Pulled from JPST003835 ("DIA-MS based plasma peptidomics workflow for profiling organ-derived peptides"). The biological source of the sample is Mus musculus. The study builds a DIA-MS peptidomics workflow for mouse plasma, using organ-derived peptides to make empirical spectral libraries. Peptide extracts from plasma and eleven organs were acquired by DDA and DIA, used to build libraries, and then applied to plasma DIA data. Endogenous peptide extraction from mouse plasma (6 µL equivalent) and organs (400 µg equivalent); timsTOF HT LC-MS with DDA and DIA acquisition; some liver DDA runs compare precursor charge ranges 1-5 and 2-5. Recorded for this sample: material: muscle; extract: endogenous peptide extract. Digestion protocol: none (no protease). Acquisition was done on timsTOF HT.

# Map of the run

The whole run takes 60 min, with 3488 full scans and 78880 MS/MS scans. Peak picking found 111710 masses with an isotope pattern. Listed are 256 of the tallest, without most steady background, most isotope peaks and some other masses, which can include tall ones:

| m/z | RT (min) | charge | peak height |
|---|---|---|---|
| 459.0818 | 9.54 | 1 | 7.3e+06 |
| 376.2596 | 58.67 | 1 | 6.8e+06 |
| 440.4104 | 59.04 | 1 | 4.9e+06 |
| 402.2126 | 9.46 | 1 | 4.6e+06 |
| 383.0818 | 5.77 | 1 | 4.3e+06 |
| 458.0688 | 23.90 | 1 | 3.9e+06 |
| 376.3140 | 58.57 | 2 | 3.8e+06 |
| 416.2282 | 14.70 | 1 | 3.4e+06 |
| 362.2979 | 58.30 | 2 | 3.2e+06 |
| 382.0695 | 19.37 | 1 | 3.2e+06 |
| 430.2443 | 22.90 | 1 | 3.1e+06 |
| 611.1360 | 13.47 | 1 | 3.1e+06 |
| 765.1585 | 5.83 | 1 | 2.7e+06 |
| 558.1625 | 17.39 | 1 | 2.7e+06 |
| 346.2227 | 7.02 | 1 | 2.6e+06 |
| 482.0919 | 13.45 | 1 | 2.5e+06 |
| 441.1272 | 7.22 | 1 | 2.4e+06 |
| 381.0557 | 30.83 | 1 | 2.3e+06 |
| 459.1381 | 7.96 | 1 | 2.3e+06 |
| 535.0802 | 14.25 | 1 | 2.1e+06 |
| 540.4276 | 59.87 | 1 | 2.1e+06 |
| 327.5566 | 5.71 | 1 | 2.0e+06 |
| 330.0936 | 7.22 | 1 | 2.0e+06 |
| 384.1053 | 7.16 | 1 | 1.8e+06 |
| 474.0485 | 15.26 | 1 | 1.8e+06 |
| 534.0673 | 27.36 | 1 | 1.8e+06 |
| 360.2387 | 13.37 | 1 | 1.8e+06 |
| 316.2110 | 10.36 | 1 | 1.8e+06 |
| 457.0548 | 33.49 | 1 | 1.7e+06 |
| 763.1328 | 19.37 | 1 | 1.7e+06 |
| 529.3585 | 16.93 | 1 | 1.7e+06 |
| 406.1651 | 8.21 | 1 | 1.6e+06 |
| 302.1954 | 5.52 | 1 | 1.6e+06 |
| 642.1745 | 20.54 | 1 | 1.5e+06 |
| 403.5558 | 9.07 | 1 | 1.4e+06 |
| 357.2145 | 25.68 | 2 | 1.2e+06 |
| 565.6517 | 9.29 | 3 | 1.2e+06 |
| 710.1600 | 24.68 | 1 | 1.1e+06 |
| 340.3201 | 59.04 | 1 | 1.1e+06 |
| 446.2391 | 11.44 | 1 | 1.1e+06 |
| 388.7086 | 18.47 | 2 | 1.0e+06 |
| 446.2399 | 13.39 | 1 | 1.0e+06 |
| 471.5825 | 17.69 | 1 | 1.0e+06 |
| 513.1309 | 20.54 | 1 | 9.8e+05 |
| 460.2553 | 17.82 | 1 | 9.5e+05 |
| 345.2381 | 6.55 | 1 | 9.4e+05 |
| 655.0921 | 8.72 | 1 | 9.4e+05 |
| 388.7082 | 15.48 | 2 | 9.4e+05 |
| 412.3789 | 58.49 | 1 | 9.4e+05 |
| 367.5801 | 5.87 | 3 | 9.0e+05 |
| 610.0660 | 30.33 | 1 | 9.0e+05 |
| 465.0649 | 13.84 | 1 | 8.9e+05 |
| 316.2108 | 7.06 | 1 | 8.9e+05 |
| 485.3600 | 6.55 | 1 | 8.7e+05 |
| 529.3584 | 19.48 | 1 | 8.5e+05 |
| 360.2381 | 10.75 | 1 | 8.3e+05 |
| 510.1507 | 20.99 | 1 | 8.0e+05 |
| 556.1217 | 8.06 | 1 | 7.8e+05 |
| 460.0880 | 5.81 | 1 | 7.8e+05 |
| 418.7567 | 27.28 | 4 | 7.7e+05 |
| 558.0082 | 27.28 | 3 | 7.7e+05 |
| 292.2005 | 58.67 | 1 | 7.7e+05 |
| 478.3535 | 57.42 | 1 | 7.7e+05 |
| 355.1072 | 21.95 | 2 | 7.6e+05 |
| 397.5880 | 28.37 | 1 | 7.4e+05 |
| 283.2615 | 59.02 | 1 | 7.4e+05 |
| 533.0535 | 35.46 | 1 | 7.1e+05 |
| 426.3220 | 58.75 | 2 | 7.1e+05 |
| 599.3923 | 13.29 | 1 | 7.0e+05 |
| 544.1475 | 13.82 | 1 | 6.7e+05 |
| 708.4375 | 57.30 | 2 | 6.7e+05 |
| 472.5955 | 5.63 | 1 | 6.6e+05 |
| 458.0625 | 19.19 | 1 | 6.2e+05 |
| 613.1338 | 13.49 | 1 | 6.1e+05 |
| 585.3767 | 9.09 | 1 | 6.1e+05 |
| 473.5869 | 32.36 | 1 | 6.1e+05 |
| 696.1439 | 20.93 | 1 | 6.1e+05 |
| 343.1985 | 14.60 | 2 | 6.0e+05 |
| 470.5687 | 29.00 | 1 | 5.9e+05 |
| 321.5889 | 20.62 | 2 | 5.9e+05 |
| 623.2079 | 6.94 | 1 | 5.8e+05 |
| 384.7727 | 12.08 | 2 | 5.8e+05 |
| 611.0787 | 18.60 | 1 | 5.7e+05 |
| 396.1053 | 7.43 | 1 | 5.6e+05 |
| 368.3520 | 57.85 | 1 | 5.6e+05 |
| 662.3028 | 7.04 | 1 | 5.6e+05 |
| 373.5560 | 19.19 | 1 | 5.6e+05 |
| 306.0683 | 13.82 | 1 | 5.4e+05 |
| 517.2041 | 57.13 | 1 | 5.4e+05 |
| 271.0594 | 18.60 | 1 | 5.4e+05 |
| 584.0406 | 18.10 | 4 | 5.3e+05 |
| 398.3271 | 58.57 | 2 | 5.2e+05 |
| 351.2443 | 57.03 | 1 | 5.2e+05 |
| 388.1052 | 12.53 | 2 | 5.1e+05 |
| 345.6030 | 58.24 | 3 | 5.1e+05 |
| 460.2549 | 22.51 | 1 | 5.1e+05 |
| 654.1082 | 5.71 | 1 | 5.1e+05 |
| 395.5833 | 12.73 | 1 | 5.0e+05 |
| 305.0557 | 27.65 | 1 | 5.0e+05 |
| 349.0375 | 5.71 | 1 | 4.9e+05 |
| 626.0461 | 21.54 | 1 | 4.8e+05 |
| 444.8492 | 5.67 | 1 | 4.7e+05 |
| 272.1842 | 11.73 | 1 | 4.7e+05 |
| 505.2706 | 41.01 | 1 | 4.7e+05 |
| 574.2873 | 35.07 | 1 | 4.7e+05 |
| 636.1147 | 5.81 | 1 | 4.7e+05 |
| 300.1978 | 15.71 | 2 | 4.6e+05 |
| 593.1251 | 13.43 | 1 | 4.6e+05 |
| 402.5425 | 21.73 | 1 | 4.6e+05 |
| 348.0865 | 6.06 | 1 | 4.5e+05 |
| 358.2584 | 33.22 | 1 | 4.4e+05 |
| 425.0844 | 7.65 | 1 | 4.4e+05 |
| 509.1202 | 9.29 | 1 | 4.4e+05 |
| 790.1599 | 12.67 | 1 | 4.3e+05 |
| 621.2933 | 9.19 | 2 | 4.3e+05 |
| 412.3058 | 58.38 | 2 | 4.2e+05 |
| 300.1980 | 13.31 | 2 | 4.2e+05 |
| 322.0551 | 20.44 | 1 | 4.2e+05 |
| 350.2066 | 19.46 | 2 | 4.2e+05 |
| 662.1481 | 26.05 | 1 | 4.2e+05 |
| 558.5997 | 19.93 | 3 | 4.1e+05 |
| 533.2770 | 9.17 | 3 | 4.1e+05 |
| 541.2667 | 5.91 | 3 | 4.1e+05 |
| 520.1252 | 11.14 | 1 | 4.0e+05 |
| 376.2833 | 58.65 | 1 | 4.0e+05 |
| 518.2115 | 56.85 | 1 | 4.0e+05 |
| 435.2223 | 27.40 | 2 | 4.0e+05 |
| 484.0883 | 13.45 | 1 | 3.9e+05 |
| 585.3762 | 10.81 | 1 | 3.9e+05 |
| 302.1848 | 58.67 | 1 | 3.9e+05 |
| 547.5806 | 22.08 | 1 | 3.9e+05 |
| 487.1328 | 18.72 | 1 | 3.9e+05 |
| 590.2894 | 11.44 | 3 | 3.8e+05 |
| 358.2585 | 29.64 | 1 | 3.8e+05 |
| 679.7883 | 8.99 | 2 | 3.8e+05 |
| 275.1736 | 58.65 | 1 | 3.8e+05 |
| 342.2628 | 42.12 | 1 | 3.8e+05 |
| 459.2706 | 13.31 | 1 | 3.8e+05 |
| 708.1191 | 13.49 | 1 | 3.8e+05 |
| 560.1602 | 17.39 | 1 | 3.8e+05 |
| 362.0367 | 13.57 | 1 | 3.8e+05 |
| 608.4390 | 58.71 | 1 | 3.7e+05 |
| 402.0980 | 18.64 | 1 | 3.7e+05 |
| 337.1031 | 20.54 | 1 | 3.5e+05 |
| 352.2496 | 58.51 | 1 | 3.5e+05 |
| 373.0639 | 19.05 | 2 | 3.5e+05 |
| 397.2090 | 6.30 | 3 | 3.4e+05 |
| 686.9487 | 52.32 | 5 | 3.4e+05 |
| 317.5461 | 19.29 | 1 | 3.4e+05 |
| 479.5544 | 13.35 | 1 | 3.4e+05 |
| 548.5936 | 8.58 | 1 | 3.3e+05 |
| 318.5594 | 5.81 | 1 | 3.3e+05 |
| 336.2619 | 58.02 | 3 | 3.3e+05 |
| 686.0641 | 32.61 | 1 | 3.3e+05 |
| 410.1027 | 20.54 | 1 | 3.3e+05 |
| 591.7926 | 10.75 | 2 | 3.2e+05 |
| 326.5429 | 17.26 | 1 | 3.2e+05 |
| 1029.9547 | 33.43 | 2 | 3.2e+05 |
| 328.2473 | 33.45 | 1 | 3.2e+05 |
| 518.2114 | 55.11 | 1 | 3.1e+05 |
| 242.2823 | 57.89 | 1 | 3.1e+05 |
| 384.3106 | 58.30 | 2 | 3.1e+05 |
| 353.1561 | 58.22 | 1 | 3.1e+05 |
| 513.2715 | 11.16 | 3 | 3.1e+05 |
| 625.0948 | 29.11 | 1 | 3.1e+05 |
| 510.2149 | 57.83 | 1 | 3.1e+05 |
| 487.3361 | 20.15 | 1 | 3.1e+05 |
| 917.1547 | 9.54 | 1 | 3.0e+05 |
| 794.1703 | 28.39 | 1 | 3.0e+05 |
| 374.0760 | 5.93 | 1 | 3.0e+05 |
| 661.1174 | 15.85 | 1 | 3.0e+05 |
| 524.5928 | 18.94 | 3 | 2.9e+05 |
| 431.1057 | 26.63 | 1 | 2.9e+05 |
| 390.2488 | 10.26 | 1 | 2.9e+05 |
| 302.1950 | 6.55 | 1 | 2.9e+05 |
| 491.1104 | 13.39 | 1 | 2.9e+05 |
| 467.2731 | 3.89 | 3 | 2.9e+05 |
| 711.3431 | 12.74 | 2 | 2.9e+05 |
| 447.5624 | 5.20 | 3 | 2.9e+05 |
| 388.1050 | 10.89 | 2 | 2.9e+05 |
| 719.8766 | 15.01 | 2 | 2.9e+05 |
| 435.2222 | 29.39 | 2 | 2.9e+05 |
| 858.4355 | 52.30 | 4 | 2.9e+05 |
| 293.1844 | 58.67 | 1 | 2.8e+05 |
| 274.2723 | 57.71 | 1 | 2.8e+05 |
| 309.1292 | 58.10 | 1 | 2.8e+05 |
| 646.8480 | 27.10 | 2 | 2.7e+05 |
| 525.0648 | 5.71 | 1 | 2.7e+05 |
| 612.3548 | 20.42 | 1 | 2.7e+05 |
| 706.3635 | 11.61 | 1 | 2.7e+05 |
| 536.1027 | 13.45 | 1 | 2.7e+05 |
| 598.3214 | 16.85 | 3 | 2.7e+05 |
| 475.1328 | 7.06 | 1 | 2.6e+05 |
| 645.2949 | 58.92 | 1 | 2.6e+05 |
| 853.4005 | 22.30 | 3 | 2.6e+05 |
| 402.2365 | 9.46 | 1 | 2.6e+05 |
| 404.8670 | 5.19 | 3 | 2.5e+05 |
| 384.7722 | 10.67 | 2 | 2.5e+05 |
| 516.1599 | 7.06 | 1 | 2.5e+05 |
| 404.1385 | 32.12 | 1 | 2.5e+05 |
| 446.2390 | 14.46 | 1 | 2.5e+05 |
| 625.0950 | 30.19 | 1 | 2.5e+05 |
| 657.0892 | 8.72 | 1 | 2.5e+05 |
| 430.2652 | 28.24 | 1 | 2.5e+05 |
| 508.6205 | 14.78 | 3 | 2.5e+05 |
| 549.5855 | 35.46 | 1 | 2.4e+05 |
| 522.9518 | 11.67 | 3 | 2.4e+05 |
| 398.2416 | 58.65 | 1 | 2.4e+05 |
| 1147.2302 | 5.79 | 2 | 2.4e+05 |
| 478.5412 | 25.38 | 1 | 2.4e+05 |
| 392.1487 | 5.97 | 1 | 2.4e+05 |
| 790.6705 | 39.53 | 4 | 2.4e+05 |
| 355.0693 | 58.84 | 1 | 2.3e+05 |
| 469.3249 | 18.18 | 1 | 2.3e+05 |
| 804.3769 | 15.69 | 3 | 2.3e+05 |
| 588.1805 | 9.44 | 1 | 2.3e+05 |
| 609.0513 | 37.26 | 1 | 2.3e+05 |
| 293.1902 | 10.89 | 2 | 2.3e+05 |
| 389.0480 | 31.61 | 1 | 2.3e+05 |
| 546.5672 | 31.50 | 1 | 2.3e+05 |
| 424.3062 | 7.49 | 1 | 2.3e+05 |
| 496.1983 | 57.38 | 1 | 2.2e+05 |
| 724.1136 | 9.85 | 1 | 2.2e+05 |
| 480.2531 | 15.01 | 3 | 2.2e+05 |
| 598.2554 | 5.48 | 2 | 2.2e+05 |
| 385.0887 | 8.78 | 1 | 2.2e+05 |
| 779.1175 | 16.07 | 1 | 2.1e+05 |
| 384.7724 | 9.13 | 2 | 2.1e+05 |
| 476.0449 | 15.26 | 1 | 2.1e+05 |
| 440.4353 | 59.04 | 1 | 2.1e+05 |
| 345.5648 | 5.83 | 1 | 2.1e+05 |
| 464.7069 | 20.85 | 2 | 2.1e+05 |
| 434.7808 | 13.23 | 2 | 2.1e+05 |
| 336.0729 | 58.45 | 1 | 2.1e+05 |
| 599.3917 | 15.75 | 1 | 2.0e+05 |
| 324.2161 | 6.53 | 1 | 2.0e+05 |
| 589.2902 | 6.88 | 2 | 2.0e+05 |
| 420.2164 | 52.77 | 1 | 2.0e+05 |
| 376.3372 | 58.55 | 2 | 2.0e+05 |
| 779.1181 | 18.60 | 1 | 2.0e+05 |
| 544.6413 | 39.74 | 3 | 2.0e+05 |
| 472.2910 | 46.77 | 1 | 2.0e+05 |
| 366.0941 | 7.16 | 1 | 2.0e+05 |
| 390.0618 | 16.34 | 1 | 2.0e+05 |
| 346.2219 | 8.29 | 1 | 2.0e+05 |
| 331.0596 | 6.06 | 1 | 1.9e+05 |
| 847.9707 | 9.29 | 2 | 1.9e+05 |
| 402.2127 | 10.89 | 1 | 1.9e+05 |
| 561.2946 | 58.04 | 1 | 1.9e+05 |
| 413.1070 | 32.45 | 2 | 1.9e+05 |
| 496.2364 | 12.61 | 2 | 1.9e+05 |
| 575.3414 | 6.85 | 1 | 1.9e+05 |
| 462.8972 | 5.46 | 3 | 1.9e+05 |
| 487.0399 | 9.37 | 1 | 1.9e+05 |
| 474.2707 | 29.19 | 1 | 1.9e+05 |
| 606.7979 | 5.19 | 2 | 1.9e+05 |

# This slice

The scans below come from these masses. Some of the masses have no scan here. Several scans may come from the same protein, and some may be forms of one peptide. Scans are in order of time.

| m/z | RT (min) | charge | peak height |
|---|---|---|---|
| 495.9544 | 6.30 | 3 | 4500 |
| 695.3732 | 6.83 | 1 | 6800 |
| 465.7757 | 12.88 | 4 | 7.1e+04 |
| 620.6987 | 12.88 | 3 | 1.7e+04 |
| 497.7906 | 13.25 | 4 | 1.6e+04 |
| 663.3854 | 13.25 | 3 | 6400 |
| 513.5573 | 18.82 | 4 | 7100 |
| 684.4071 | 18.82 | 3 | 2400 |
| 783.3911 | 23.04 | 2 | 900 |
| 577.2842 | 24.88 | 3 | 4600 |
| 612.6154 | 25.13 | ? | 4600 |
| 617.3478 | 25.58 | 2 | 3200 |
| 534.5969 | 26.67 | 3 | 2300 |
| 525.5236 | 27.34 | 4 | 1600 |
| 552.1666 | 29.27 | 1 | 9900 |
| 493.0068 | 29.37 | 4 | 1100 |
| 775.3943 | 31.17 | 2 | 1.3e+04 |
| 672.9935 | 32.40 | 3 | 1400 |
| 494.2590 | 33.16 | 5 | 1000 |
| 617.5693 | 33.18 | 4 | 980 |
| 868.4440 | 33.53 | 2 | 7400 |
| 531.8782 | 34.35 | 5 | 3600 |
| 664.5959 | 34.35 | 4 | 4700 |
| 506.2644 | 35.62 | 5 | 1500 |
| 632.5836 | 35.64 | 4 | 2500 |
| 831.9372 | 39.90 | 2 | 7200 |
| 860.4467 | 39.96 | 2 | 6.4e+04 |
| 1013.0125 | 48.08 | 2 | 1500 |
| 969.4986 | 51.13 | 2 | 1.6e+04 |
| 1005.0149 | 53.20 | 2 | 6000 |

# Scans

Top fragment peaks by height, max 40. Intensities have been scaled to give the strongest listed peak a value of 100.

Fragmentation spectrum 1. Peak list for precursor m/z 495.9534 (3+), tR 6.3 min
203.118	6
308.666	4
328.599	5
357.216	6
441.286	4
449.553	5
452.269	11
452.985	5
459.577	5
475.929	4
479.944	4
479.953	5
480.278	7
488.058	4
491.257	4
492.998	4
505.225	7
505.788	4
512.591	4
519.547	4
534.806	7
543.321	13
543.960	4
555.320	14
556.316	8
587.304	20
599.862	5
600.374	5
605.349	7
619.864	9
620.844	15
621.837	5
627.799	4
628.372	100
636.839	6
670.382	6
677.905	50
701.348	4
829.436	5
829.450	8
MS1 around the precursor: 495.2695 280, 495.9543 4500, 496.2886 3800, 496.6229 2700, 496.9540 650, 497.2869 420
Explained peaks: 587.304 y5 | 701.348 y6 | 829.436 y7 | 543.321 y9^2+ | 599.862 y10^2+ | 628.372 y11^2+ | 677.905 y12^2+ | 556.316 b10^2+ | 620.844 b11^2+ | 670.382 b12^2+ | 357.216 y3-H2O | 534.806 y9-NH3^2+ | 619.864 y11-NH3^2+ | 203.118 a2
Likeliest peptide: MVGLKKKNPDEVK
Conf.: 99%
From: Parvalbumin alpha (Pvalb, P32848)

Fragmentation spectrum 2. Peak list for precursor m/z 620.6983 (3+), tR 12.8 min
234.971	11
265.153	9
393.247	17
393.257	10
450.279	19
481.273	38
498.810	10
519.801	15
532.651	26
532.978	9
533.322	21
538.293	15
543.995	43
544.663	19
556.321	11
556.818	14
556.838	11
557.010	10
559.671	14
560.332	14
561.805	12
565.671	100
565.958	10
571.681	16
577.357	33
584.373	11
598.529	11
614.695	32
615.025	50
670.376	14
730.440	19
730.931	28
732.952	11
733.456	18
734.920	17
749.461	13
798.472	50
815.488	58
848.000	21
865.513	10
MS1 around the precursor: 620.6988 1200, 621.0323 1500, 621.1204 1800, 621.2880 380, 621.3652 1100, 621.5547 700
Against scan 1, this peptide measures about 374.23 Da heavier. Recurring here: scan 1's b10^2+ and b12^2+. Shifted by that mass, divided by the ion's charge: scan 1's y9^2+ to 730.440 (y12^2+ here), y11^2+ to 815.488 (y14^2+ here).
Explained peaks: 265.153 y2 | 393.247 y3 | 749.461 y6 | 481.273 y8^2+ | 538.293 y9^2+ | 730.440 y12^2+ | 815.488 y14^2+ | 543.995 y14^3+ | 393.257 b7^2+ | 450.279 b8^2+ | 498.810 b9^2+ | 556.321 b10^2+ | 670.376 b12^2+ | 798.472 b14^2+ | 848.000 b15^2+ | 614.695 prec-H2O^3+ | 615.025 prec-NH3^3+ | 556.818 b10^2+ isotope
Likeliest peptide: MVGLKKKNPDEVKKVF
Conf.: 99%
From: Parvalbumin alpha (Pvalb, P32848)

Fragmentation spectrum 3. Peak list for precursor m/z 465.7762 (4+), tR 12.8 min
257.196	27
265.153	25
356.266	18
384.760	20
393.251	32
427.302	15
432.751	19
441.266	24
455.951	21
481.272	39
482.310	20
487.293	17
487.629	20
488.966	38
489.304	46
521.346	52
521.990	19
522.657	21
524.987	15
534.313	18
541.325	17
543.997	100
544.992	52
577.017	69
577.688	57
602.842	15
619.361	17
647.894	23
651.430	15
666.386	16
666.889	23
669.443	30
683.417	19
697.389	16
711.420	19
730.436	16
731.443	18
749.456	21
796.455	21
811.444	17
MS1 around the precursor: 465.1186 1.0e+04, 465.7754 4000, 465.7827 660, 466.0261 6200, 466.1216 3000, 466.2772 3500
Same neutral mass as scan 2, in a different charge state and at about the same time. Recurring here: that scan's y2, y3, y6, y8^2+, y12^2+ and y14^3+.
Explained peaks: 265.153 y2 | 393.251 y3 | 521.346 y4 | 749.456 y6 | 481.272 y8^2+ | 666.386 y11^2+ | 730.436 y12^2+ | 487.293 y12^3+ | 524.987 y13^3+ | 543.997 y14^3+ | 577.017 y15^3+ | 731.443 y6-H2O | 257.196 internal-KK | 356.266 internal-VKK | 427.302 internal-GLKK | 697.389 internal-PDEVKK | 487.629 y12^3+ isotope | 666.889 y11^2+ isotope
Likeliest peptide: MVGLKKKNPDEVKKVF
Conf.: 99%
From: Parvalbumin alpha (Pvalb, P32848)

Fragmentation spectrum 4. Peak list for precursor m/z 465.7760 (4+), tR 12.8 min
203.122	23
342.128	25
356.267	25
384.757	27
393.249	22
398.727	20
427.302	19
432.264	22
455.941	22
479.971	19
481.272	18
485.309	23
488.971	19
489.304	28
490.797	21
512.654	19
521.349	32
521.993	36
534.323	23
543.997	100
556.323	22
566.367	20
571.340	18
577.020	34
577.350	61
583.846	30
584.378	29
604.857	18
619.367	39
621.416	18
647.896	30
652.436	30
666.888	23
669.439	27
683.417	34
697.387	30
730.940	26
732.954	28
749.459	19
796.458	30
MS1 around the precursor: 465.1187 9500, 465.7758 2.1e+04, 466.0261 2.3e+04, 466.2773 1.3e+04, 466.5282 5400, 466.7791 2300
The same precursor as scan 3 and at about the same time. Shared peaks include that scan's y3, y4, y6, y8^2+, y14^3+ and y15^3+.
Explained peaks: 393.249 y3 | 521.349 y4 | 749.459 y6 | 481.272 y8^2+ | 543.997 y14^3+ | 577.020 y15^3+ | 556.323 b10^2+ | 203.122 a2 | 356.267 internal-VKK | 427.302 internal-GLKK | 485.309 internal-EVKK | 697.387 internal-PDEVKK | 577.350 y15^3+ isotope
Likeliest peptide: MVGLKKKNPDEVKKVF
Conf.: 90%
From: Parvalbumin alpha (Pvalb, P32848)

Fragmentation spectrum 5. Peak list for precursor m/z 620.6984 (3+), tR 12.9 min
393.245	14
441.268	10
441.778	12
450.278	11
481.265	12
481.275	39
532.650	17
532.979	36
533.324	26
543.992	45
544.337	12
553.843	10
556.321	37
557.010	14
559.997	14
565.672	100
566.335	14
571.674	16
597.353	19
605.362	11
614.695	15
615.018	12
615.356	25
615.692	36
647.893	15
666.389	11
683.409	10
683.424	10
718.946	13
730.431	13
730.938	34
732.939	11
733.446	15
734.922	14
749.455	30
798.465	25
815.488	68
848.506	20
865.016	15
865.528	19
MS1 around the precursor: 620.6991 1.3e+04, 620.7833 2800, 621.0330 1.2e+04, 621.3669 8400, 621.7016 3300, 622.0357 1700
Same precursor as scan 2 and at about the same time. Recurring here: that scan's b10^2+, b14^2+, y3, y6, y8^2+, y12^2+, y14^2+ and y14^3+.
Explained peaks: 393.245 y3 | 749.455 y6 | 481.275 y8^2+ | 666.389 y11^2+ | 730.431 y12^2+ | 815.488 y14^2+ | 543.992 y14^3+ | 865.016 y15^2+ | 450.278 b8^2+ | 556.321 b10^2+ | 798.465 b14^2+ | 441.268 b8-H2O^2+ | 614.695 prec-H2O^3+ | 615.018 prec-NH3^3+ | 615.356 prec-NH3^3+ isotope | 615.692 prec-NH3^3+ 2nd isotope
Likeliest peptide: MVGLKKKNPDEVKKVF
Conf.: 99%
From: Parvalbumin alpha (Pvalb, P32848)

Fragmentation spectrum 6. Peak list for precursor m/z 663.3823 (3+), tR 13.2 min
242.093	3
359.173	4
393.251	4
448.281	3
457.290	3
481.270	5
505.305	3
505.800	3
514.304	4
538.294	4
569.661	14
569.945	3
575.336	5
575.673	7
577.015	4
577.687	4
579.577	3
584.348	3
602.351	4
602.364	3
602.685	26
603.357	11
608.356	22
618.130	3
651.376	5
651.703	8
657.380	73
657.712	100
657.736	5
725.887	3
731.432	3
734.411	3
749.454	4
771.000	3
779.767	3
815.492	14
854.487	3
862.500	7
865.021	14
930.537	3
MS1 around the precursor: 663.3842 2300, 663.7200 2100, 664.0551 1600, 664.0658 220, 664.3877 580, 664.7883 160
Compared with scan 3, this peptide measures about 128.05 Da heavier. Recurring here: scan 3's y3, y6, y8^2+ and y15^3+.
Explained peaks: 393.251 y3 | 749.454 y6 | 481.270 y8^2+ | 538.294 y9^2+ | 602.351 y10^2+ | 815.492 y14^2+ | 865.021 y15^2+ | 577.015 y15^3+ | 930.537 y16^2+ | 359.173 b3 | 657.380 b6 | 457.290 b8^2+ | 514.304 b9^2+ | 734.411 b13^2+ | 862.500 b15^2+ | 731.432 y6-H2O | 242.093 b2-H2O | 448.281 b8-H2O^2+ | 505.305 b9-H2O^2+ | 505.800 b9-NH3^2+ | 725.887 b13-NH3^2+ | 657.712 prec-NH3^3+
Likeliest peptide: QMVGLKKKNPDEVKKVF
Conf.: 99%
From: Parvalbumin alpha (Pvalb, P32848)

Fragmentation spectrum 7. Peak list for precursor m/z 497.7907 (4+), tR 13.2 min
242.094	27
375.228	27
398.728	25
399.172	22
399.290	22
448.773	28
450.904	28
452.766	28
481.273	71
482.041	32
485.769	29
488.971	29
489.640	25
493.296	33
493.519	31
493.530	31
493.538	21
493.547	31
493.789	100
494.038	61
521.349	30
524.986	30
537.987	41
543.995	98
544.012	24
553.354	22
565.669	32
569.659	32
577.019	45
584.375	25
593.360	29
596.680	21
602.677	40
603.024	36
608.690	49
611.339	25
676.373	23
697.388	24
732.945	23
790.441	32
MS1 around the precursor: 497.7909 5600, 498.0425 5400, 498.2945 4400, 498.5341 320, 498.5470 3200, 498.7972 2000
Compared with scan 3, the neutral mass is about 128.06 Da heavier. The peaks in common include scan 3's y4, y8^2+, y13^3+, y14^3+ and y15^3+.
Explained peaks: 521.349 y4 | 375.228 y6^2+ | 481.273 y8^2+ | 524.986 y13^3+ | 543.995 y14^3+ | 577.019 y15^3+ | 242.094 b2-H2O | 399.172 b4-NH3 | 448.773 b8-NH3^2+ | 611.339 b11-H2O^2+ | 493.296 prec-H2O^4+ | 493.530 prec-NH3^4+ | 697.388 internal-PDEVKK
Likeliest peptide: QMVGLKKKNPDEVKKVF
Conf.: 90%
From: Parvalbumin alpha (Pvalb, P32848)

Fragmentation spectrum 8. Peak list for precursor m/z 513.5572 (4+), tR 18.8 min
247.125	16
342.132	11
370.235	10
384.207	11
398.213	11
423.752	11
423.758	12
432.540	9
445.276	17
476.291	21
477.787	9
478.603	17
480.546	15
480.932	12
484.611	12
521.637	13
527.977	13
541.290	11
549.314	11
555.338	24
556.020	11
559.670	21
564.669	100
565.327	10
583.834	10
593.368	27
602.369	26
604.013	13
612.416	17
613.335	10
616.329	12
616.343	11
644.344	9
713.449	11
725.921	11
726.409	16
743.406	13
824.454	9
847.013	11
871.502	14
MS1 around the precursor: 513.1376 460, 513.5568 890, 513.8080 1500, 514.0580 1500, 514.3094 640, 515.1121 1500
Explained peaks: 247.125 y2 | 644.344 y5 | 743.406 y6 | 871.502 y7 | 604.013 y15^3+ | 612.416 b5 | 564.669 b14^3+ | 602.369 b15^3+
Likeliest peptide: LKKKNPDEVKKVFHILD
Conf.: 90%
From: Parvalbumin alpha (Pvalb, P32848)

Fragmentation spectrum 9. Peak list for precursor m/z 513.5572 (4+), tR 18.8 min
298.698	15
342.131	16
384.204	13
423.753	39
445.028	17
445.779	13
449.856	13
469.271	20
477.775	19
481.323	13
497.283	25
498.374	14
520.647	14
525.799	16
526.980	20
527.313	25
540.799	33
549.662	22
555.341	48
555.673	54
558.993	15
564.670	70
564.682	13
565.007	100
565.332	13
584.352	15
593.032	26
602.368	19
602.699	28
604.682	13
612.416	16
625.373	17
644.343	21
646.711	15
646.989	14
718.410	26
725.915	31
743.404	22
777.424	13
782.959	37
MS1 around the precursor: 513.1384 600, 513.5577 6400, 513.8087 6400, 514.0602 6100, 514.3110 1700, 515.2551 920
The same precursor as scan 8 and at about the same time. The peaks in common include that scan's b5, b14^3+, b15^3+, y5 and y6.
Explained peaks: 644.343 y5 | 743.404 y6 | 777.424 y13^2+ | 646.711 y16^3+ | 498.374 b4 | 612.416 b5 | 564.670 b14^3+ | 602.368 b15^3+ | 565.007 b14^3+ isotope | 602.699 b15^3+ isotope
Likeliest peptide: LKKKNPDEVKKVFHILD
Conf.: 90%
From: Parvalbumin alpha (Pvalb, P32848)

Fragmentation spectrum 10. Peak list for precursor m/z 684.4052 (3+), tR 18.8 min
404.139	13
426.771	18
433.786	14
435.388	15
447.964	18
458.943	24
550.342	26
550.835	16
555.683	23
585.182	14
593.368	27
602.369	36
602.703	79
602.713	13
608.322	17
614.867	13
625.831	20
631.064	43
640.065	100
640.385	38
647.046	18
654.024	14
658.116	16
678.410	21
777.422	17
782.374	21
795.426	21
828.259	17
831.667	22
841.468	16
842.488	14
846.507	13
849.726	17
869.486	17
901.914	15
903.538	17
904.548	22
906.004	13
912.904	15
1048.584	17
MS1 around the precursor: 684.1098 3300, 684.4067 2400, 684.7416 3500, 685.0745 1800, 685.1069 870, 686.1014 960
Explained peaks: 777.422 y13^2+ | 841.468 y14^2+ | 846.507 b14^2+ | 678.410 prec-H2O^3+
Likeliest peptide: LKKKNPDEVKKVFHILD
Conf.: 60%
From: Parvalbumin alpha (Pvalb, P32848), if the peptide is right

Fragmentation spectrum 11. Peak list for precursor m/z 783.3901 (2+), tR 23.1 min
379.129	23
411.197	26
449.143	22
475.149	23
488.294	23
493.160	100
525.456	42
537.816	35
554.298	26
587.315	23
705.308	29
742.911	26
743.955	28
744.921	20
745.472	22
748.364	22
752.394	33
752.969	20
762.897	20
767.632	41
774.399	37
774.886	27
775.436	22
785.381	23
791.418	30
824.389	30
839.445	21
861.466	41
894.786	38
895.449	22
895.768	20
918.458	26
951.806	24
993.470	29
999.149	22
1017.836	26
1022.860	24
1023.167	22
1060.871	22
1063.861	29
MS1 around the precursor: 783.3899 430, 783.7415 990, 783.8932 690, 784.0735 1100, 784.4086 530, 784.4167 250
Explained peaks: 861.466 y8 | 493.160 b4 | 705.308 b6 | 475.149 b4-H2O | 774.399 prec-H2O^2+ | 774.886 prec-NH3^2+
Likeliest peptide: (ac)-SM(ox)TDVLSAEDIKKA
Conf.: 60%
From: Parvalbumin alpha (Pvalb, P32848), if the peptide is right

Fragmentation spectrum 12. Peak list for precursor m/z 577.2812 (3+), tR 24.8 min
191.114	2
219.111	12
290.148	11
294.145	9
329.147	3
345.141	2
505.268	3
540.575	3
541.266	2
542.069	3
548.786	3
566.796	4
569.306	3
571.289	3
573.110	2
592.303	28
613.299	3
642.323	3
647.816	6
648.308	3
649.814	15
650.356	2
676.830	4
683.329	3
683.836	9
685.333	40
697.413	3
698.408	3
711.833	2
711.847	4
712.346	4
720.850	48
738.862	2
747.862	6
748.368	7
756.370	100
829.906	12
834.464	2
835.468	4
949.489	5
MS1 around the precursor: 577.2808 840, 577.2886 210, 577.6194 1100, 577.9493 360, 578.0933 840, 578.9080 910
Explained peaks: 294.145 y2 | 569.306 y4 | 697.413 y5 | 834.464 y6 | 949.489 y7 | 548.786 y8^2+ | 592.303 y9^2+ | 649.814 y10^2+ | 685.333 y11^2+ | 720.850 y12^2+ | 756.370 y13^2+ | 829.906 y14^2+ | 219.111 b2 | 290.148 b3 | 676.830 y11-NH3^2+ | 711.847 y12-H2O^2+ | 712.346 y12-NH3^2+ | 747.862 y13-NH3^2+ | 191.114 a2 | 571.289 prec-H2O^3+ | 329.147 internal-AAAD | 345.141 internal-AADS | 748.368 y13-NH3^2+ isotope
Likeliest peptide: AFAAADSFDHKKFFQ
Conf.: 99%
From: Parvalbumin alpha (Pvalb, P32848)

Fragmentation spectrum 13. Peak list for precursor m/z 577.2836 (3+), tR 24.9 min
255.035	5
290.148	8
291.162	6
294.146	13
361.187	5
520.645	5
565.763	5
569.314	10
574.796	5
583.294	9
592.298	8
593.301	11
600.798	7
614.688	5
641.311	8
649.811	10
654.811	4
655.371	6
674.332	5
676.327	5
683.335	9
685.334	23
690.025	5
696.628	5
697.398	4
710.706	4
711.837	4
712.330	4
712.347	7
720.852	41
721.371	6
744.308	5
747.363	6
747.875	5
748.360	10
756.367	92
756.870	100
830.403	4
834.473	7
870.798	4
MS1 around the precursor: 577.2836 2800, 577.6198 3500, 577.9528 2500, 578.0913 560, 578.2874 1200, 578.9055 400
The same precursor as scan 12 and at about the same time. Recurring here: scan 12's y4, y5, y6, y9^2+, y10^2+, y11^2+, y12^2+ and y13^2+.
Explained peaks: 294.146 y2 | 569.314 y4 | 697.398 y5 | 834.473 y6 | 592.298 y9^2+ | 649.811 y10^2+ | 685.334 y11^2+ | 720.852 y12^2+ | 756.367 y13^2+ | 290.148 b3 | 361.187 b4 | 583.294 y9-H2O^2+ | 641.311 y10-NH3^2+ | 676.327 y11-H2O^2+ | 711.837 y12-H2O^2+ | 712.330 y12-NH3^2+ | 747.363 y13-H2O^2+ | 756.870 y13^2+ isotope
Likeliest peptide: AFAAADSFDHKKFFQ
Conf.: 99%
From: Parvalbumin alpha (Pvalb, P32848)

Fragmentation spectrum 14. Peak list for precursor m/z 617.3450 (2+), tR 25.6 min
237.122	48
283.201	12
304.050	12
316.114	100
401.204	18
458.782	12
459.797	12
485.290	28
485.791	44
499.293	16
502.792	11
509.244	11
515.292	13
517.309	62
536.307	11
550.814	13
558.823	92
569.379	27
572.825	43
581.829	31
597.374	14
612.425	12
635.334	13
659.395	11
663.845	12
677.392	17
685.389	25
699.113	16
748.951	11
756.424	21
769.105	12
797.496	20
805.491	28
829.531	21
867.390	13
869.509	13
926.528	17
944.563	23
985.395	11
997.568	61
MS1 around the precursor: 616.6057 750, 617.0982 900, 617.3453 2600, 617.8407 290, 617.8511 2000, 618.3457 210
Explained peaks: 237.122 y2 | 677.392 y7 | 805.491 y8 | 459.797 y9^2+ | 517.309 y10^2+ | 581.829 y11^2+ | 316.114 b3 | 685.389 b6 | 756.424 b7 | 869.509 b8 | 926.528 b9 | 997.568 b10 | 499.293 b10^2+ | 572.825 b11^2+
Likeliest peptide: AEDIKKAIGAFA
Conf.: 99%
From: Parvalbumin alpha (Pvalb, P32848)

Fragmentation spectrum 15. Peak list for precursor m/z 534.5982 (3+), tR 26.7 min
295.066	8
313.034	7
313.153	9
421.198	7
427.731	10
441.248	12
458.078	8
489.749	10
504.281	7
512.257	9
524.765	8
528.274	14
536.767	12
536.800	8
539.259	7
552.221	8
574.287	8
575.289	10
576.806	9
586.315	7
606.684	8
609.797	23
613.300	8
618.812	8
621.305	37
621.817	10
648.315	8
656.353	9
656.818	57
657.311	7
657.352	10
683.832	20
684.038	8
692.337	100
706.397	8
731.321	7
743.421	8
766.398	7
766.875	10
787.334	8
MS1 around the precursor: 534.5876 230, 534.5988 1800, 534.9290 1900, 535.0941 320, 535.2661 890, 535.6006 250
Against scan 12, this peptide measures about 128.05 Da lighter. Shifted by that mass, divided by the ion's charge: that scan's y4 to 441.248 (y3 here), y9^2+ to 528.274 (y8^2+ here), y11^2+ to 621.305 (y10^2+ here), y12^2+ to 656.818 (y11^2+ here), y13^2+ to 692.337 (y12^2+ here).
Explained peaks: 313.153 y2 | 441.248 y3 | 706.397 y5 | 528.274 y8^2+ | 621.305 y10^2+ | 656.818 y11^2+ | 692.337 y12^2+ | 648.315 y11-NH3^2+ | 683.832 y12-NH3^2+
Likeliest peptide: AFAAADSFDHKKFF
Conf.: 99%
From: Parvalbumin alpha (Pvalb, P32848)

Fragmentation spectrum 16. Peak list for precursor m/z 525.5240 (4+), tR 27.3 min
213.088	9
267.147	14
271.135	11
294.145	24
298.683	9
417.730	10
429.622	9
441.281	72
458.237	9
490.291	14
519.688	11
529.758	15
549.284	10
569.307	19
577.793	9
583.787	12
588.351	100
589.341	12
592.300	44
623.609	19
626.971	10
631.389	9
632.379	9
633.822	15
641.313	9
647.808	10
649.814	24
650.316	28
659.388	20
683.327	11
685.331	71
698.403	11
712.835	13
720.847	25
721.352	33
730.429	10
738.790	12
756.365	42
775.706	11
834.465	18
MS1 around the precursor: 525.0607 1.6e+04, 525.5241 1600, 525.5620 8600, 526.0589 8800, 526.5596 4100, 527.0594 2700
Relative to scan 13, this peptide measures about 369.24 Da heavier. Shared peaks include that scan's y2, y4, y6, y9^2+, y10^2+, y11^2+, y12^2+ and y13^2+. Moved by the same mass: scan 13's b3 to 659.388 (b7 here), b4 to 730.429 (b8 here).
Explained peaks: 294.145 y2 | 569.307 y4 | 834.465 y6 | 417.730 y6^2+ | 592.300 y9^2+ | 649.814 y10^2+ | 685.331 y11^2+ | 720.847 y12^2+ | 756.365 y13^2+ | 441.281 b5 | 588.351 b6 | 659.388 b7 | 730.429 b8 | 583.787 y9-NH3^2+ | 631.389 a7 | 650.316 y10^2+ isotope | 721.352 y12^2+ isotope
Likeliest peptide: KAIGAFAAADSFDHKKFFQ
Conf.: 99%
From: Parvalbumin alpha (Pvalb, P32848)

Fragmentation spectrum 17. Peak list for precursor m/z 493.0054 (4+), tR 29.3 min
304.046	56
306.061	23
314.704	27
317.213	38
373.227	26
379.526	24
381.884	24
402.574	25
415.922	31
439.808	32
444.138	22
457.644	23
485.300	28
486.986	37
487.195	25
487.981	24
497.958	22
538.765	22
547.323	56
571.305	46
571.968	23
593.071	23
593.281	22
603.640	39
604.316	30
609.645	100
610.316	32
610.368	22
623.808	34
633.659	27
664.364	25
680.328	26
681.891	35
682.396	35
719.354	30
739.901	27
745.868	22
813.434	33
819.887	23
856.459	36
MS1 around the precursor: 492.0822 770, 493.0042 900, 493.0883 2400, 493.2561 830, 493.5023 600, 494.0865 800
Explained peaks: 317.213 y3 | 547.323 y5 | 681.891 y11^2+ | 856.459 y14^2+ | 571.305 y14^3+ | 609.645 y15^3+ | 487.195 internal-SFDH | 682.396 y11^2+ isotope
Likeliest peptide: AADSFDHKKFFQMVGLK
Conf.: 90%
From: Parvalbumin alpha (Pvalb, P32848)

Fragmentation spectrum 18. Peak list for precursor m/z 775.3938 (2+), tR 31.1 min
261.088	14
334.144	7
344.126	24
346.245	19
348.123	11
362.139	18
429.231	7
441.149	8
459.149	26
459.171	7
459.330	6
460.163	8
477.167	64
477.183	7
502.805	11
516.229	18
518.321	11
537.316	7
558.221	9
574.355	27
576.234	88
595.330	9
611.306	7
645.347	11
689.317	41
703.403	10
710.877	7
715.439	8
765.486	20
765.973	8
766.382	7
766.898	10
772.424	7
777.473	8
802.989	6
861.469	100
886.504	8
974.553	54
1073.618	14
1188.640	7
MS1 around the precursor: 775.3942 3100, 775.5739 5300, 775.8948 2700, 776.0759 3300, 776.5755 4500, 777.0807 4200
Explained peaks: 346.245 y3 | 459.330 y4 | 574.355 y5 | 703.403 y6 | 861.469 y8 | 974.553 y9 | 1073.618 y10 | 537.316 y10^2+ | 1188.640 y11 | 645.347 y12^2+ | 710.877 y13^2+ | 261.088 b2 | 362.139 b3 | 477.167 b4 | 576.234 b5 | 689.317 b6 | 344.126 b3-H2O | 459.149 b4-H2O | 558.221 b5-H2O | 334.144 a3 | 766.382 prec-H2O^2+ | 348.123 internal-MTD | 429.231 internal-TDVL
Likeliest peptide: (ac)-SMTDVLSAEDIKKA
Conf.: 99%
From: Parvalbumin alpha (Pvalb, P32848)

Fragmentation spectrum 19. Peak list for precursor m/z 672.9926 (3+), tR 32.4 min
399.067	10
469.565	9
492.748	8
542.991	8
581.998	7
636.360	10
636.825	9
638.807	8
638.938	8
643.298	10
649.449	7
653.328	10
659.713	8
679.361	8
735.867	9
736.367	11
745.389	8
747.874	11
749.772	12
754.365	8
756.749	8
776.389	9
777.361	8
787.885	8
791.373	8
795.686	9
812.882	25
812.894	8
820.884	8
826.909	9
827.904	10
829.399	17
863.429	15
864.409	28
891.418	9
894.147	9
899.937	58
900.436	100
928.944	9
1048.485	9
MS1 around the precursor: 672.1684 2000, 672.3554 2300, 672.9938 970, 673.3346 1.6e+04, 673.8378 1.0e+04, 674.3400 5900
Relative to scan 13, this peptide measures about 287.13 Da heavier. Shifted by that mass, divided by the ion's charge: scan 13's y9^2+ to 735.867 (y12^2+ here), y12^2+ to 864.409 (y15^2+ here), y13^2+ to 899.937 (y16^2+ here).
Explained peaks: 735.867 y12^2+ | 864.409 y15^2+ | 899.937 y16^2+ | 891.418 y16-NH3^2+ | 736.367 y12^2+ isotope | 900.436 y16^2+ isotope
Likeliest peptide: AFAAADSFDHKKFFQMVG
Conf.: 60%
From: Parvalbumin alpha (Pvalb, P32848), if the peptide is right

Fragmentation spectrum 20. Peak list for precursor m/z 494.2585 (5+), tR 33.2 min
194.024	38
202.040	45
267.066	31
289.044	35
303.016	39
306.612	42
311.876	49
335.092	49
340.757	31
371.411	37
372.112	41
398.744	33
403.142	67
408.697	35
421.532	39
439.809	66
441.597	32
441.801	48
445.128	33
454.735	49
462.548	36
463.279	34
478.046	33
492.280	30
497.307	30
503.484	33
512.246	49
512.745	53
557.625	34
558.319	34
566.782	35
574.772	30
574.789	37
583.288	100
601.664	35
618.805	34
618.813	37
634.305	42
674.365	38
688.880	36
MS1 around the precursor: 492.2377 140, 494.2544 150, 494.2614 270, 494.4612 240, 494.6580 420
Explained peaks: 674.365 y5 | 454.735 y7^2+ | 512.246 y8^2+ | 583.288 y10^2+ | 618.805 y11^2+ | 403.142 b4 | 574.772 y10-NH3^2+ | 512.745 y8^2+ isotope
Likeliest peptide: SAEDIKKAIGAFAAADSFDHKKF
Conf.: 90%
From: Parvalbumin alpha (Pvalb, P32848)

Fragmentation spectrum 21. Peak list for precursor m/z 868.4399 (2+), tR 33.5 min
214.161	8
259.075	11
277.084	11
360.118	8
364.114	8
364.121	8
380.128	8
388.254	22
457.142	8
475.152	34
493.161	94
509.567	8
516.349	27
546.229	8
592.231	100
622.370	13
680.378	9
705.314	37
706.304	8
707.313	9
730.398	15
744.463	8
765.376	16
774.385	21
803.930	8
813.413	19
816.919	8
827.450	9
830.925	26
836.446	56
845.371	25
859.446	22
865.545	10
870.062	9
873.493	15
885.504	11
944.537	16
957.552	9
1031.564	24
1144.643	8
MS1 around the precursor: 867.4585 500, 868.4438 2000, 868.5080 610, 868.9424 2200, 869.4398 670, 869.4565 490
Explained peaks: 388.254 y4 | 516.349 y5 | 744.463 y7 | 873.493 y8 | 944.537 y9 | 1031.564 y10 | 1144.643 y11 | 622.370 y12^2+ | 730.398 y14^2+ | 803.930 y15^2+ | 277.084 b2 | 493.161 b4 | 592.231 b5 | 705.314 b6 | 774.385 b14^2+ | 830.925 b15^2+ | 259.075 b2-H2O | 360.118 b3-H2O | 475.152 b4-H2O | 845.371 b8-H2O | 765.376 b14-H2O^2+ | 836.446 prec-CH4SO^2+ | 859.446 prec-H2O^2+ | 364.114 internal-M(ox)TD
Likeliest peptide: (ac)-SM(ox)TDVLSAEDIKKAIG
Conf.: 99%
From: Parvalbumin alpha (Pvalb, P32848)

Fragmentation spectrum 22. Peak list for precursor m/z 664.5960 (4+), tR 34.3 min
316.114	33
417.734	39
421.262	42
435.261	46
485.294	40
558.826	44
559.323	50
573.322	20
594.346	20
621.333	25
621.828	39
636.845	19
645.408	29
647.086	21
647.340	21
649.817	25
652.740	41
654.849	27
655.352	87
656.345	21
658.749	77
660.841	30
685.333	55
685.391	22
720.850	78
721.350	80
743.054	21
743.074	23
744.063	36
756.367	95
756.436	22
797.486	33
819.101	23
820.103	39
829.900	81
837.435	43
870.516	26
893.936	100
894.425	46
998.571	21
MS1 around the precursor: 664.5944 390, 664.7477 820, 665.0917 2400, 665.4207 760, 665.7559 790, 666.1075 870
Against scan 16, the neutral mass is about 556.29 Da heavier. Shared peaks include that scan's y6^2+, y10^2+, y11^2+, y12^2+ and y13^2+.
Explained peaks: 417.734 y6^2+ | 649.817 y10^2+ | 685.333 y11^2+ | 720.850 y12^2+ | 756.367 y13^2+ | 829.900 y14^2+ | 893.936 y16^2+ | 743.054 y20^3+ | 819.101 y22^3+ | 316.114 b3 | 685.391 b6 | 756.436 b7 | 435.261 b8^2+ | 721.350 y12^2+ isotope
Likeliest peptide: AEDIKKAIGAFAAADSFDHKKFFQ
Conf.: 99%
From: Parvalbumin alpha (Pvalb, P32848)

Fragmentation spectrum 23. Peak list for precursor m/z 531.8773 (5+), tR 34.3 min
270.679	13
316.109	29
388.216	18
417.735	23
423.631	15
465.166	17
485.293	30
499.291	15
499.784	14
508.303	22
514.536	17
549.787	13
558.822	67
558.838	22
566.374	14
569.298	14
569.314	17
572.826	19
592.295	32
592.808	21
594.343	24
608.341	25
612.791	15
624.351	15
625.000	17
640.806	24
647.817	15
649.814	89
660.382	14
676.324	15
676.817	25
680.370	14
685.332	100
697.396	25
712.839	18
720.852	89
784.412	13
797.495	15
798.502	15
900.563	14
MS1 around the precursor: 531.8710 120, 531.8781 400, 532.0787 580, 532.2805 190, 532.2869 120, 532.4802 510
The same neutral mass as scan 22, in a different charge state and at about the same time. Recurring here: that scan's b3, y6^2+, y10^2+, y11^2+ and y12^2+.
Explained peaks: 569.314 y4 | 697.396 y5 | 417.735 y6^2+ | 592.295 y9^2+ | 649.814 y10^2+ | 685.332 y11^2+ | 720.852 y12^2+ | 316.109 b3 | 499.291 b10^2+ | 572.826 b11^2+ | 608.341 b12^2+ | 680.370 y5-NH3 | 640.806 y10-H2O^2+ | 676.324 y11-H2O^2+ | 676.817 y11-NH3^2+ | 465.166 internal-DSFD
Likeliest peptide: AEDIKKAIGAFAAADSFDHKKFFQ
Conf.: 90%
From: Parvalbumin alpha (Pvalb, P32848)

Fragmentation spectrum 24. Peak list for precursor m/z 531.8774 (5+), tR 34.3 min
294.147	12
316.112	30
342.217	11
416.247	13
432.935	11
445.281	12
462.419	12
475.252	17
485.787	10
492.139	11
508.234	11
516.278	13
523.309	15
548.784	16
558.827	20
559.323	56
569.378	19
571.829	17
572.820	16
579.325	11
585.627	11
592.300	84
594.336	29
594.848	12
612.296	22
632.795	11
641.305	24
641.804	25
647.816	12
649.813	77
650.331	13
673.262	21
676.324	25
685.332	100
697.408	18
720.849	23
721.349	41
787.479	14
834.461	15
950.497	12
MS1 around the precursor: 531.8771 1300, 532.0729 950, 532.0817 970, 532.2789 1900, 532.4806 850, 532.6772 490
Same precursor as scan 23 and at about the same time. The peaks in common include that scan's b3, b11^2+, y5, y9^2+, y10^2+, y11^2+ and y12^2+.
Explained peaks: 294.147 y2 | 697.408 y5 | 834.461 y6 | 475.252 y7^2+ | 548.784 y8^2+ | 592.300 y9^2+ | 649.813 y10^2+ | 685.332 y11^2+ | 720.849 y12^2+ | 316.112 b3 | 572.820 b11^2+ | 641.305 y10-NH3^2+ | 676.324 y11-H2O^2+ | 641.804 y10-NH3^2+ isotope
Likeliest peptide: AEDIKKAIGAFAAADSFDHKKFFQ
Conf.: 90%
From: Parvalbumin alpha (Pvalb, P32848)

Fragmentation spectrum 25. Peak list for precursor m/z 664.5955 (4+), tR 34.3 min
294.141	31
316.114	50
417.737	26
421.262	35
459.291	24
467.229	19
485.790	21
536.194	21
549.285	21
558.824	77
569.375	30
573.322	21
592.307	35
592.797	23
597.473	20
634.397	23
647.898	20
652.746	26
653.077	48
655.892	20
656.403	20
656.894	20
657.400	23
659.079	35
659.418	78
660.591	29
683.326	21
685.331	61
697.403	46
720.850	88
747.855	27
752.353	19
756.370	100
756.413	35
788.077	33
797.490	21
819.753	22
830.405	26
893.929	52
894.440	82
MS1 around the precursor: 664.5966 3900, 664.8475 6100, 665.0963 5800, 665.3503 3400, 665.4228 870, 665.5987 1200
Same precursor as scan 22 and at about the same time. The peaks in common include that scan's b3, y6^2+, y11^2+, y12^2+, y13^2+ and y16^2+.
Explained peaks: 294.141 y2 | 697.403 y5 | 417.737 y6^2+ | 685.331 y11^2+ | 720.850 y12^2+ | 756.370 y13^2+ | 893.929 y16^2+ | 316.114 b3 | 788.077 b22^3+ | 747.855 y13-NH3^2+
Likeliest peptide: AEDIKKAIGAFAAADSFDHKKFFQ
Conf.: 90%
From: Parvalbumin alpha (Pvalb, P32848)

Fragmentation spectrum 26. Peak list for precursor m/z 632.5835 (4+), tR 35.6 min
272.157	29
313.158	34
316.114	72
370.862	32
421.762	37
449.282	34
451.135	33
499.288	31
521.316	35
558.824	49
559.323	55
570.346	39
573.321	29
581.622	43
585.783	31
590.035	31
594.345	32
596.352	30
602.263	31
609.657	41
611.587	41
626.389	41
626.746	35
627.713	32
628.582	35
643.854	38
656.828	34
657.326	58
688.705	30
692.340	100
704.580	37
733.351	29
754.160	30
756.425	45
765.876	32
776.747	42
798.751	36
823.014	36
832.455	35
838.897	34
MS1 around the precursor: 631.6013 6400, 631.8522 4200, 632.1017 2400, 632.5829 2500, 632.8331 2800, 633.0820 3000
Compared with scan 23, the neutral mass is about 128.05 Da lighter. Shared peaks include that scan's b3 and b10^2+. Shifted by that mass, divided by the ion's charge: scan 23's y10^2+ to 585.783 (y9^2+ here).
Explained peaks: 313.158 y2 | 585.783 y9^2+ | 692.340 y12^2+ | 765.876 y13^2+ | 316.114 b3 | 756.425 b7 | 499.288 b10^2+ | 643.854 b13^2+
Likeliest peptide: AEDIKKAIGAFAAADSFDHKKFF
Conf.: 90%
From: Parvalbumin alpha (Pvalb, P32848)

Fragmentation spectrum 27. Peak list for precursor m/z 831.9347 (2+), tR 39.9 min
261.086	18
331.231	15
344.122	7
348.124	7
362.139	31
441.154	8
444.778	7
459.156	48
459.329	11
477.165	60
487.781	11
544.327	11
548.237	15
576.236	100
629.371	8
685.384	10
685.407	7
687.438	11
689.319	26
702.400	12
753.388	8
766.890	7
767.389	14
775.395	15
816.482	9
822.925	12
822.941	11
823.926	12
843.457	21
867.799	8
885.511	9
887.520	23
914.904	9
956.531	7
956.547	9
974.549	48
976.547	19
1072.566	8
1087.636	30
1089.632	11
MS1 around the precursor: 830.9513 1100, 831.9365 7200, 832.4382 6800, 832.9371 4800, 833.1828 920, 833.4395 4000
Compared with scan 18, the neutral mass is about 113.08 Da heavier. Recurring here: that scan's b2, b3, b4, b5 and b6. Moved by the same mass: that scan's y3 to 459.329 (y4 here), y5 to 687.438 (y6 here), y6 to 816.482 (y7 here), y8 to 974.549 (y9 here), y9 to 1087.636 (y10 here).
Explained peaks: 331.231 y3 | 459.329 y4 | 687.438 y6 | 816.482 y7 | 887.520 y8 | 974.549 y9 | 487.781 y9^2+ | 1087.636 y10 | 544.327 y10^2+ | 261.086 b2 | 362.139 b3 | 477.165 b4 | 576.236 b5 | 689.319 b6 | 956.547 y9-H2O | 344.122 b3-H2O | 459.156 b4-H2O | 548.237 a5 | 822.925 prec-H2O^2+ | 348.124 internal-MTD
Likeliest peptide: (ac)-SMTDVLSAEDIKKAI
Conf.: 99%
From: Parvalbumin alpha (Pvalb, P32848)

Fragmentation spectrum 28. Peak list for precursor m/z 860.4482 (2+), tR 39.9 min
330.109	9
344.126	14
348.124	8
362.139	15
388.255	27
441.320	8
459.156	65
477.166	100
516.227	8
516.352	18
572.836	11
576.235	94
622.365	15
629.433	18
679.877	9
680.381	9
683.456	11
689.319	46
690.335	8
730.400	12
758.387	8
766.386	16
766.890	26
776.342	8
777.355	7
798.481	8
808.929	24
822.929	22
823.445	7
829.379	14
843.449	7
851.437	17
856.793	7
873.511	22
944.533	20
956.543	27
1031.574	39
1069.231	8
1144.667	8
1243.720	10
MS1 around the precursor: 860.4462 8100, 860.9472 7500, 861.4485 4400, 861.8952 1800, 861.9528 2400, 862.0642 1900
Compared with scan 21, this peptide measures about 15.98 Da lighter. Shared peaks include that scan's y4, y5, y8, y9, y10, y11, y12^2+ and y14^2+. Shifted by that mass, divided by the ion's charge: that scan's b4 to 477.166, b5 to 576.235, b6 to 689.319, b14^2+ to 766.386, b15^2+ to 822.929.
Explained peaks: 388.255 y4 | 516.352 y5 | 629.433 y6 | 873.511 y8 | 944.533 y9 | 1031.574 y10 | 1144.667 y11 | 572.836 y11^2+ | 1243.720 y12 | 622.365 y12^2+ | 679.877 y13^2+ | 730.400 y14^2+ | 362.139 b3 | 477.166 b4 | 576.235 b5 | 689.319 b6 | 776.342 b7 | 766.386 b14^2+ | 822.929 b15^2+ | 344.126 b3-H2O | 459.156 b4-H2O | 829.379 b8-H2O | 851.437 prec-H2O^2+ | 330.109 internal-MTD-H2O | 348.124 internal-MTD | 441.320 internal-IKKA | 680.381 y13^2+ isotope | 766.890 b14^2+ isotope
Likeliest peptide: (ac)-SMTDVLSAEDIKKAIG
Conf.: 99%
From: Parvalbumin alpha (Pvalb, P32848)

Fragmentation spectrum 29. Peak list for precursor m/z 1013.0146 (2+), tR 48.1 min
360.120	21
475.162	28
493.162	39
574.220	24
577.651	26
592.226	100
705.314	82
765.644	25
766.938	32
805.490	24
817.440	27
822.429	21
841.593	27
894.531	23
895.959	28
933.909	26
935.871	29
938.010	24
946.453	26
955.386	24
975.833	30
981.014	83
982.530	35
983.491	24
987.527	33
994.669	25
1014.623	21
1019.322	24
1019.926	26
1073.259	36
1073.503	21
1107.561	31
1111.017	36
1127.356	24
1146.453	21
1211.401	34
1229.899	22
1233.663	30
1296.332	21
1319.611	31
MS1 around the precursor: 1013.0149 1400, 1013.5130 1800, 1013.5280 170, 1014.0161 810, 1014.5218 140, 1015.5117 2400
Against scan 21, the neutral mass is about 289.15 Da heavier. Shared peaks include that scan's b4, b5 and b6. Shifted by that mass, divided by the ion's charge: that scan's y5 to 805.490 (y8 here), y9 to 1233.663 (y12 here), y12^2+ to 766.938 (y15^2+ here).
Explained peaks: 805.490 y8 | 1233.663 y12 | 766.938 y15^2+ | 493.162 b4 | 592.226 b5 | 705.314 b6 | 360.120 b3-H2O | 574.220 b5-H2O | 822.429 b15-NH3^2+ | 981.014 prec-CH4SO^2+
Likeliest peptide: (ac)-SM(ox)TDVLSAEDIKKAIGAFA
Conf.: 90%
From: Parvalbumin alpha (Pvalb, P32848)

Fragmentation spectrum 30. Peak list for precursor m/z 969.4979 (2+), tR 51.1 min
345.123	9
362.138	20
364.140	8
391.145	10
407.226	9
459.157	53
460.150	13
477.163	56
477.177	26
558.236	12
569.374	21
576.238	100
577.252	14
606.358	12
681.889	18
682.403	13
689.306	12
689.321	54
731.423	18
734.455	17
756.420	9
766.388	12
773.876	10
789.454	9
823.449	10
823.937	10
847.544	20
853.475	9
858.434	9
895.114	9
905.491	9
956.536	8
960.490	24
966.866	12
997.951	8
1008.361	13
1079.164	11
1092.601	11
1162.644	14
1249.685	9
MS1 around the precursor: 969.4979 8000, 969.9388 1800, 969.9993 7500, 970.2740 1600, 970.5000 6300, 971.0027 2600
Compared with scan 28, the neutral mass is about 218.10 Da heavier. Recurring here: scan 28's b3, b4, b5, b6 and b14^2+. Moved by the same mass: scan 28's y4 to 606.358 (y6 here), y5 to 734.455 (y7 here), y6 to 847.544 (y8 here), y9 to 1162.644 (y11 here), y10 to 1249.685 (y12 here).
Explained peaks: 407.226 y4 | 606.358 y6 | 734.455 y7 | 847.544 y8 | 1162.644 y11 | 1249.685 y12 | 681.889 y13^2+ | 731.423 y14^2+ | 362.138 b3 | 477.163 b4 | 576.238 b5 | 689.321 b6 | 766.388 b14^2+ | 459.157 b4-H2O | 960.490 prec-H2O^2+
Likeliest peptide: (ac)-SMTDVLSAEDIKKAIGAF
Conf.: 99%
From: Parvalbumin alpha (Pvalb, P32848)

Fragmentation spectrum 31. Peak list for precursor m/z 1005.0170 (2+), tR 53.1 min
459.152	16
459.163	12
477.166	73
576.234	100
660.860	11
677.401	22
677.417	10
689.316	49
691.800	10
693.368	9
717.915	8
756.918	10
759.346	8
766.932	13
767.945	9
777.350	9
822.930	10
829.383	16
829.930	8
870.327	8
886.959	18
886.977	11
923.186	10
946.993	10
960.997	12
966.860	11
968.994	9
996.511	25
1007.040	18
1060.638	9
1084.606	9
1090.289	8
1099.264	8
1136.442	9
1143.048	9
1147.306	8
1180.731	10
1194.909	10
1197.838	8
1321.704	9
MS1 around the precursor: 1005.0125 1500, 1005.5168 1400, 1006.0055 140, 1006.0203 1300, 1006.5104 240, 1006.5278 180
Compared with scan 29, the neutral mass is about 16.00 Da lighter. The peaks in common include scan 29's y15^2+. Shifted by that mass: scan 29's b4 to 477.166, b5 to 576.234, b6 to 689.316.
Explained peaks: 677.401 y7 | 660.860 y13^2+ | 766.932 y15^2+ | 477.166 b4 | 576.234 b5 | 689.316 b6 | 822.930 b15^2+ | 886.959 b17^2+ | 459.152 b4-H2O | 829.383 b8-H2O | 996.511 prec-NH3^2+
Likeliest peptide: (ac)-SMTDVLSAEDIKKAIGAFA
Conf.: 90%
From: Parvalbumin alpha (Pvalb, P32848)

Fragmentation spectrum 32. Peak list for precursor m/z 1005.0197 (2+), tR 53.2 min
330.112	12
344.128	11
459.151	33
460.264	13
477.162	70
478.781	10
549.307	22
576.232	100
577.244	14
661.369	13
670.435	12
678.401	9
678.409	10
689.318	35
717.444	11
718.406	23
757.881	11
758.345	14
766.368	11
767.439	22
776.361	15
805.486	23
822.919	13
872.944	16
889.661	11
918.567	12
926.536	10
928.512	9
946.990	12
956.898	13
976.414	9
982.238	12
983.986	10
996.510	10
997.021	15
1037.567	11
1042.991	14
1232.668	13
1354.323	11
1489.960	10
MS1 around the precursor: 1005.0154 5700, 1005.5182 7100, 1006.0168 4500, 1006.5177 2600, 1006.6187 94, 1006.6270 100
Same precursor as scan 31 and at about the same time. Shared peaks include scan 31's b4, b5, b6 and b15^2+.
Explained peaks: 549.307 y6 | 805.486 y8 | 918.567 y9 | 477.162 b4 | 576.232 b5 | 689.318 b6 | 776.361 b7 | 976.414 b9 | 766.368 b14^2+ | 822.919 b15^2+ | 344.128 b3-H2O | 459.151 b4-H2O | 758.345 b7-H2O | 757.881 b14-NH3^2+ | 996.510 prec-NH3^2+
Likeliest peptide: (ac)-SMTDVLSAEDIKKAIGAFA
Conf.: 99%
From: Parvalbumin alpha (Pvalb, P32848)

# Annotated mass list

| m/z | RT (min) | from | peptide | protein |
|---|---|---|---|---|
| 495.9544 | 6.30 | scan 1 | MVGLKKKNPDEVK | Pvalb |
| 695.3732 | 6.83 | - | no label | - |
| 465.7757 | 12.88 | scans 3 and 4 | MVGLKKKNPDEVKKVF | Pvalb |
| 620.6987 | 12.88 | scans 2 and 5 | MVGLKKKNPDEVKKVF | Pvalb |
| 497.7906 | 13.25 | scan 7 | QMVGLKKKNPDEVKKVF | Pvalb |
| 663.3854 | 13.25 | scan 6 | QMVGLKKKNPDEVKKVF | Pvalb |
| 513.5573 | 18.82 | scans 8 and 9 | LKKKNPDEVKKVFHILD | Pvalb |
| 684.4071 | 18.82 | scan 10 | LKKKNPDEVKKVFHILD (uncertain) | Pvalb, if the peptide is right |
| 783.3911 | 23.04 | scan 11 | (ac)-SM(ox)TDVLSAEDIKKA (uncertain) | Pvalb, if the peptide is right |
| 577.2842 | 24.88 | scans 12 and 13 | AFAAADSFDHKKFFQ | Pvalb |
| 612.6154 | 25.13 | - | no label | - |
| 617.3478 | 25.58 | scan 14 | AEDIKKAIGAFA | Pvalb |
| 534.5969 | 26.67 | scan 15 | AFAAADSFDHKKFF | Pvalb |
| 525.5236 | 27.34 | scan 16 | KAIGAFAAADSFDHKKFFQ | Pvalb |
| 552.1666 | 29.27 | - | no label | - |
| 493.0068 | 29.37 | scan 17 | AADSFDHKKFFQMVGLK | Pvalb |
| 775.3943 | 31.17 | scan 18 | (ac)-SMTDVLSAEDIKKA | Pvalb |
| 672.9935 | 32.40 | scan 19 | AFAAADSFDHKKFFQMVG (uncertain) | Pvalb, if the peptide is right |
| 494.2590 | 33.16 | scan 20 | SAEDIKKAIGAFAAADSFDHKKF | Pvalb |
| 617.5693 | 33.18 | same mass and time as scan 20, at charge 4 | SAEDIKKAIGAFAAADSFDHKKF | Pvalb |
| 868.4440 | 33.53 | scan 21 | (ac)-SM(ox)TDVLSAEDIKKAIG | Pvalb |
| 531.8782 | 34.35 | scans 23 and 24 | AEDIKKAIGAFAAADSFDHKKFFQ | Pvalb |
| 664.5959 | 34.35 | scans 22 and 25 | AEDIKKAIGAFAAADSFDHKKFFQ | Pvalb |
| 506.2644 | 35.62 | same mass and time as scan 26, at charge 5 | AEDIKKAIGAFAAADSFDHKKFF | Pvalb |
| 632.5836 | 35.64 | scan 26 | AEDIKKAIGAFAAADSFDHKKFF | Pvalb |
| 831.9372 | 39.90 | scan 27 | (ac)-SMTDVLSAEDIKKAI | Pvalb |
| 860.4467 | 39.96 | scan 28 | (ac)-SMTDVLSAEDIKKAIG | Pvalb |
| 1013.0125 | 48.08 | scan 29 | (ac)-SM(ox)TDVLSAEDIKKAIGAFA | Pvalb |
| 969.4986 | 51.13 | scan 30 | (ac)-SMTDVLSAEDIKKAIGAF | Pvalb |
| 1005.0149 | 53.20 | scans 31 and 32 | (ac)-SMTDVLSAEDIKKAIGAFA | Pvalb |

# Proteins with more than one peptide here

- Scans 1, 2, 3, 4, 5, 6, 7, 8, 9, 12, 13, 14, 15, 16, 17, 18, 20, 21, 22, 23, 24, 25, 26, 27, 28, 29, 30, 31 and 32: 17 peptides of Parvalbumin alpha (Pvalb, P32848). These scans cover residues 2-52 of its 110 residues. Scans 10, 11 and 19 may belong here too.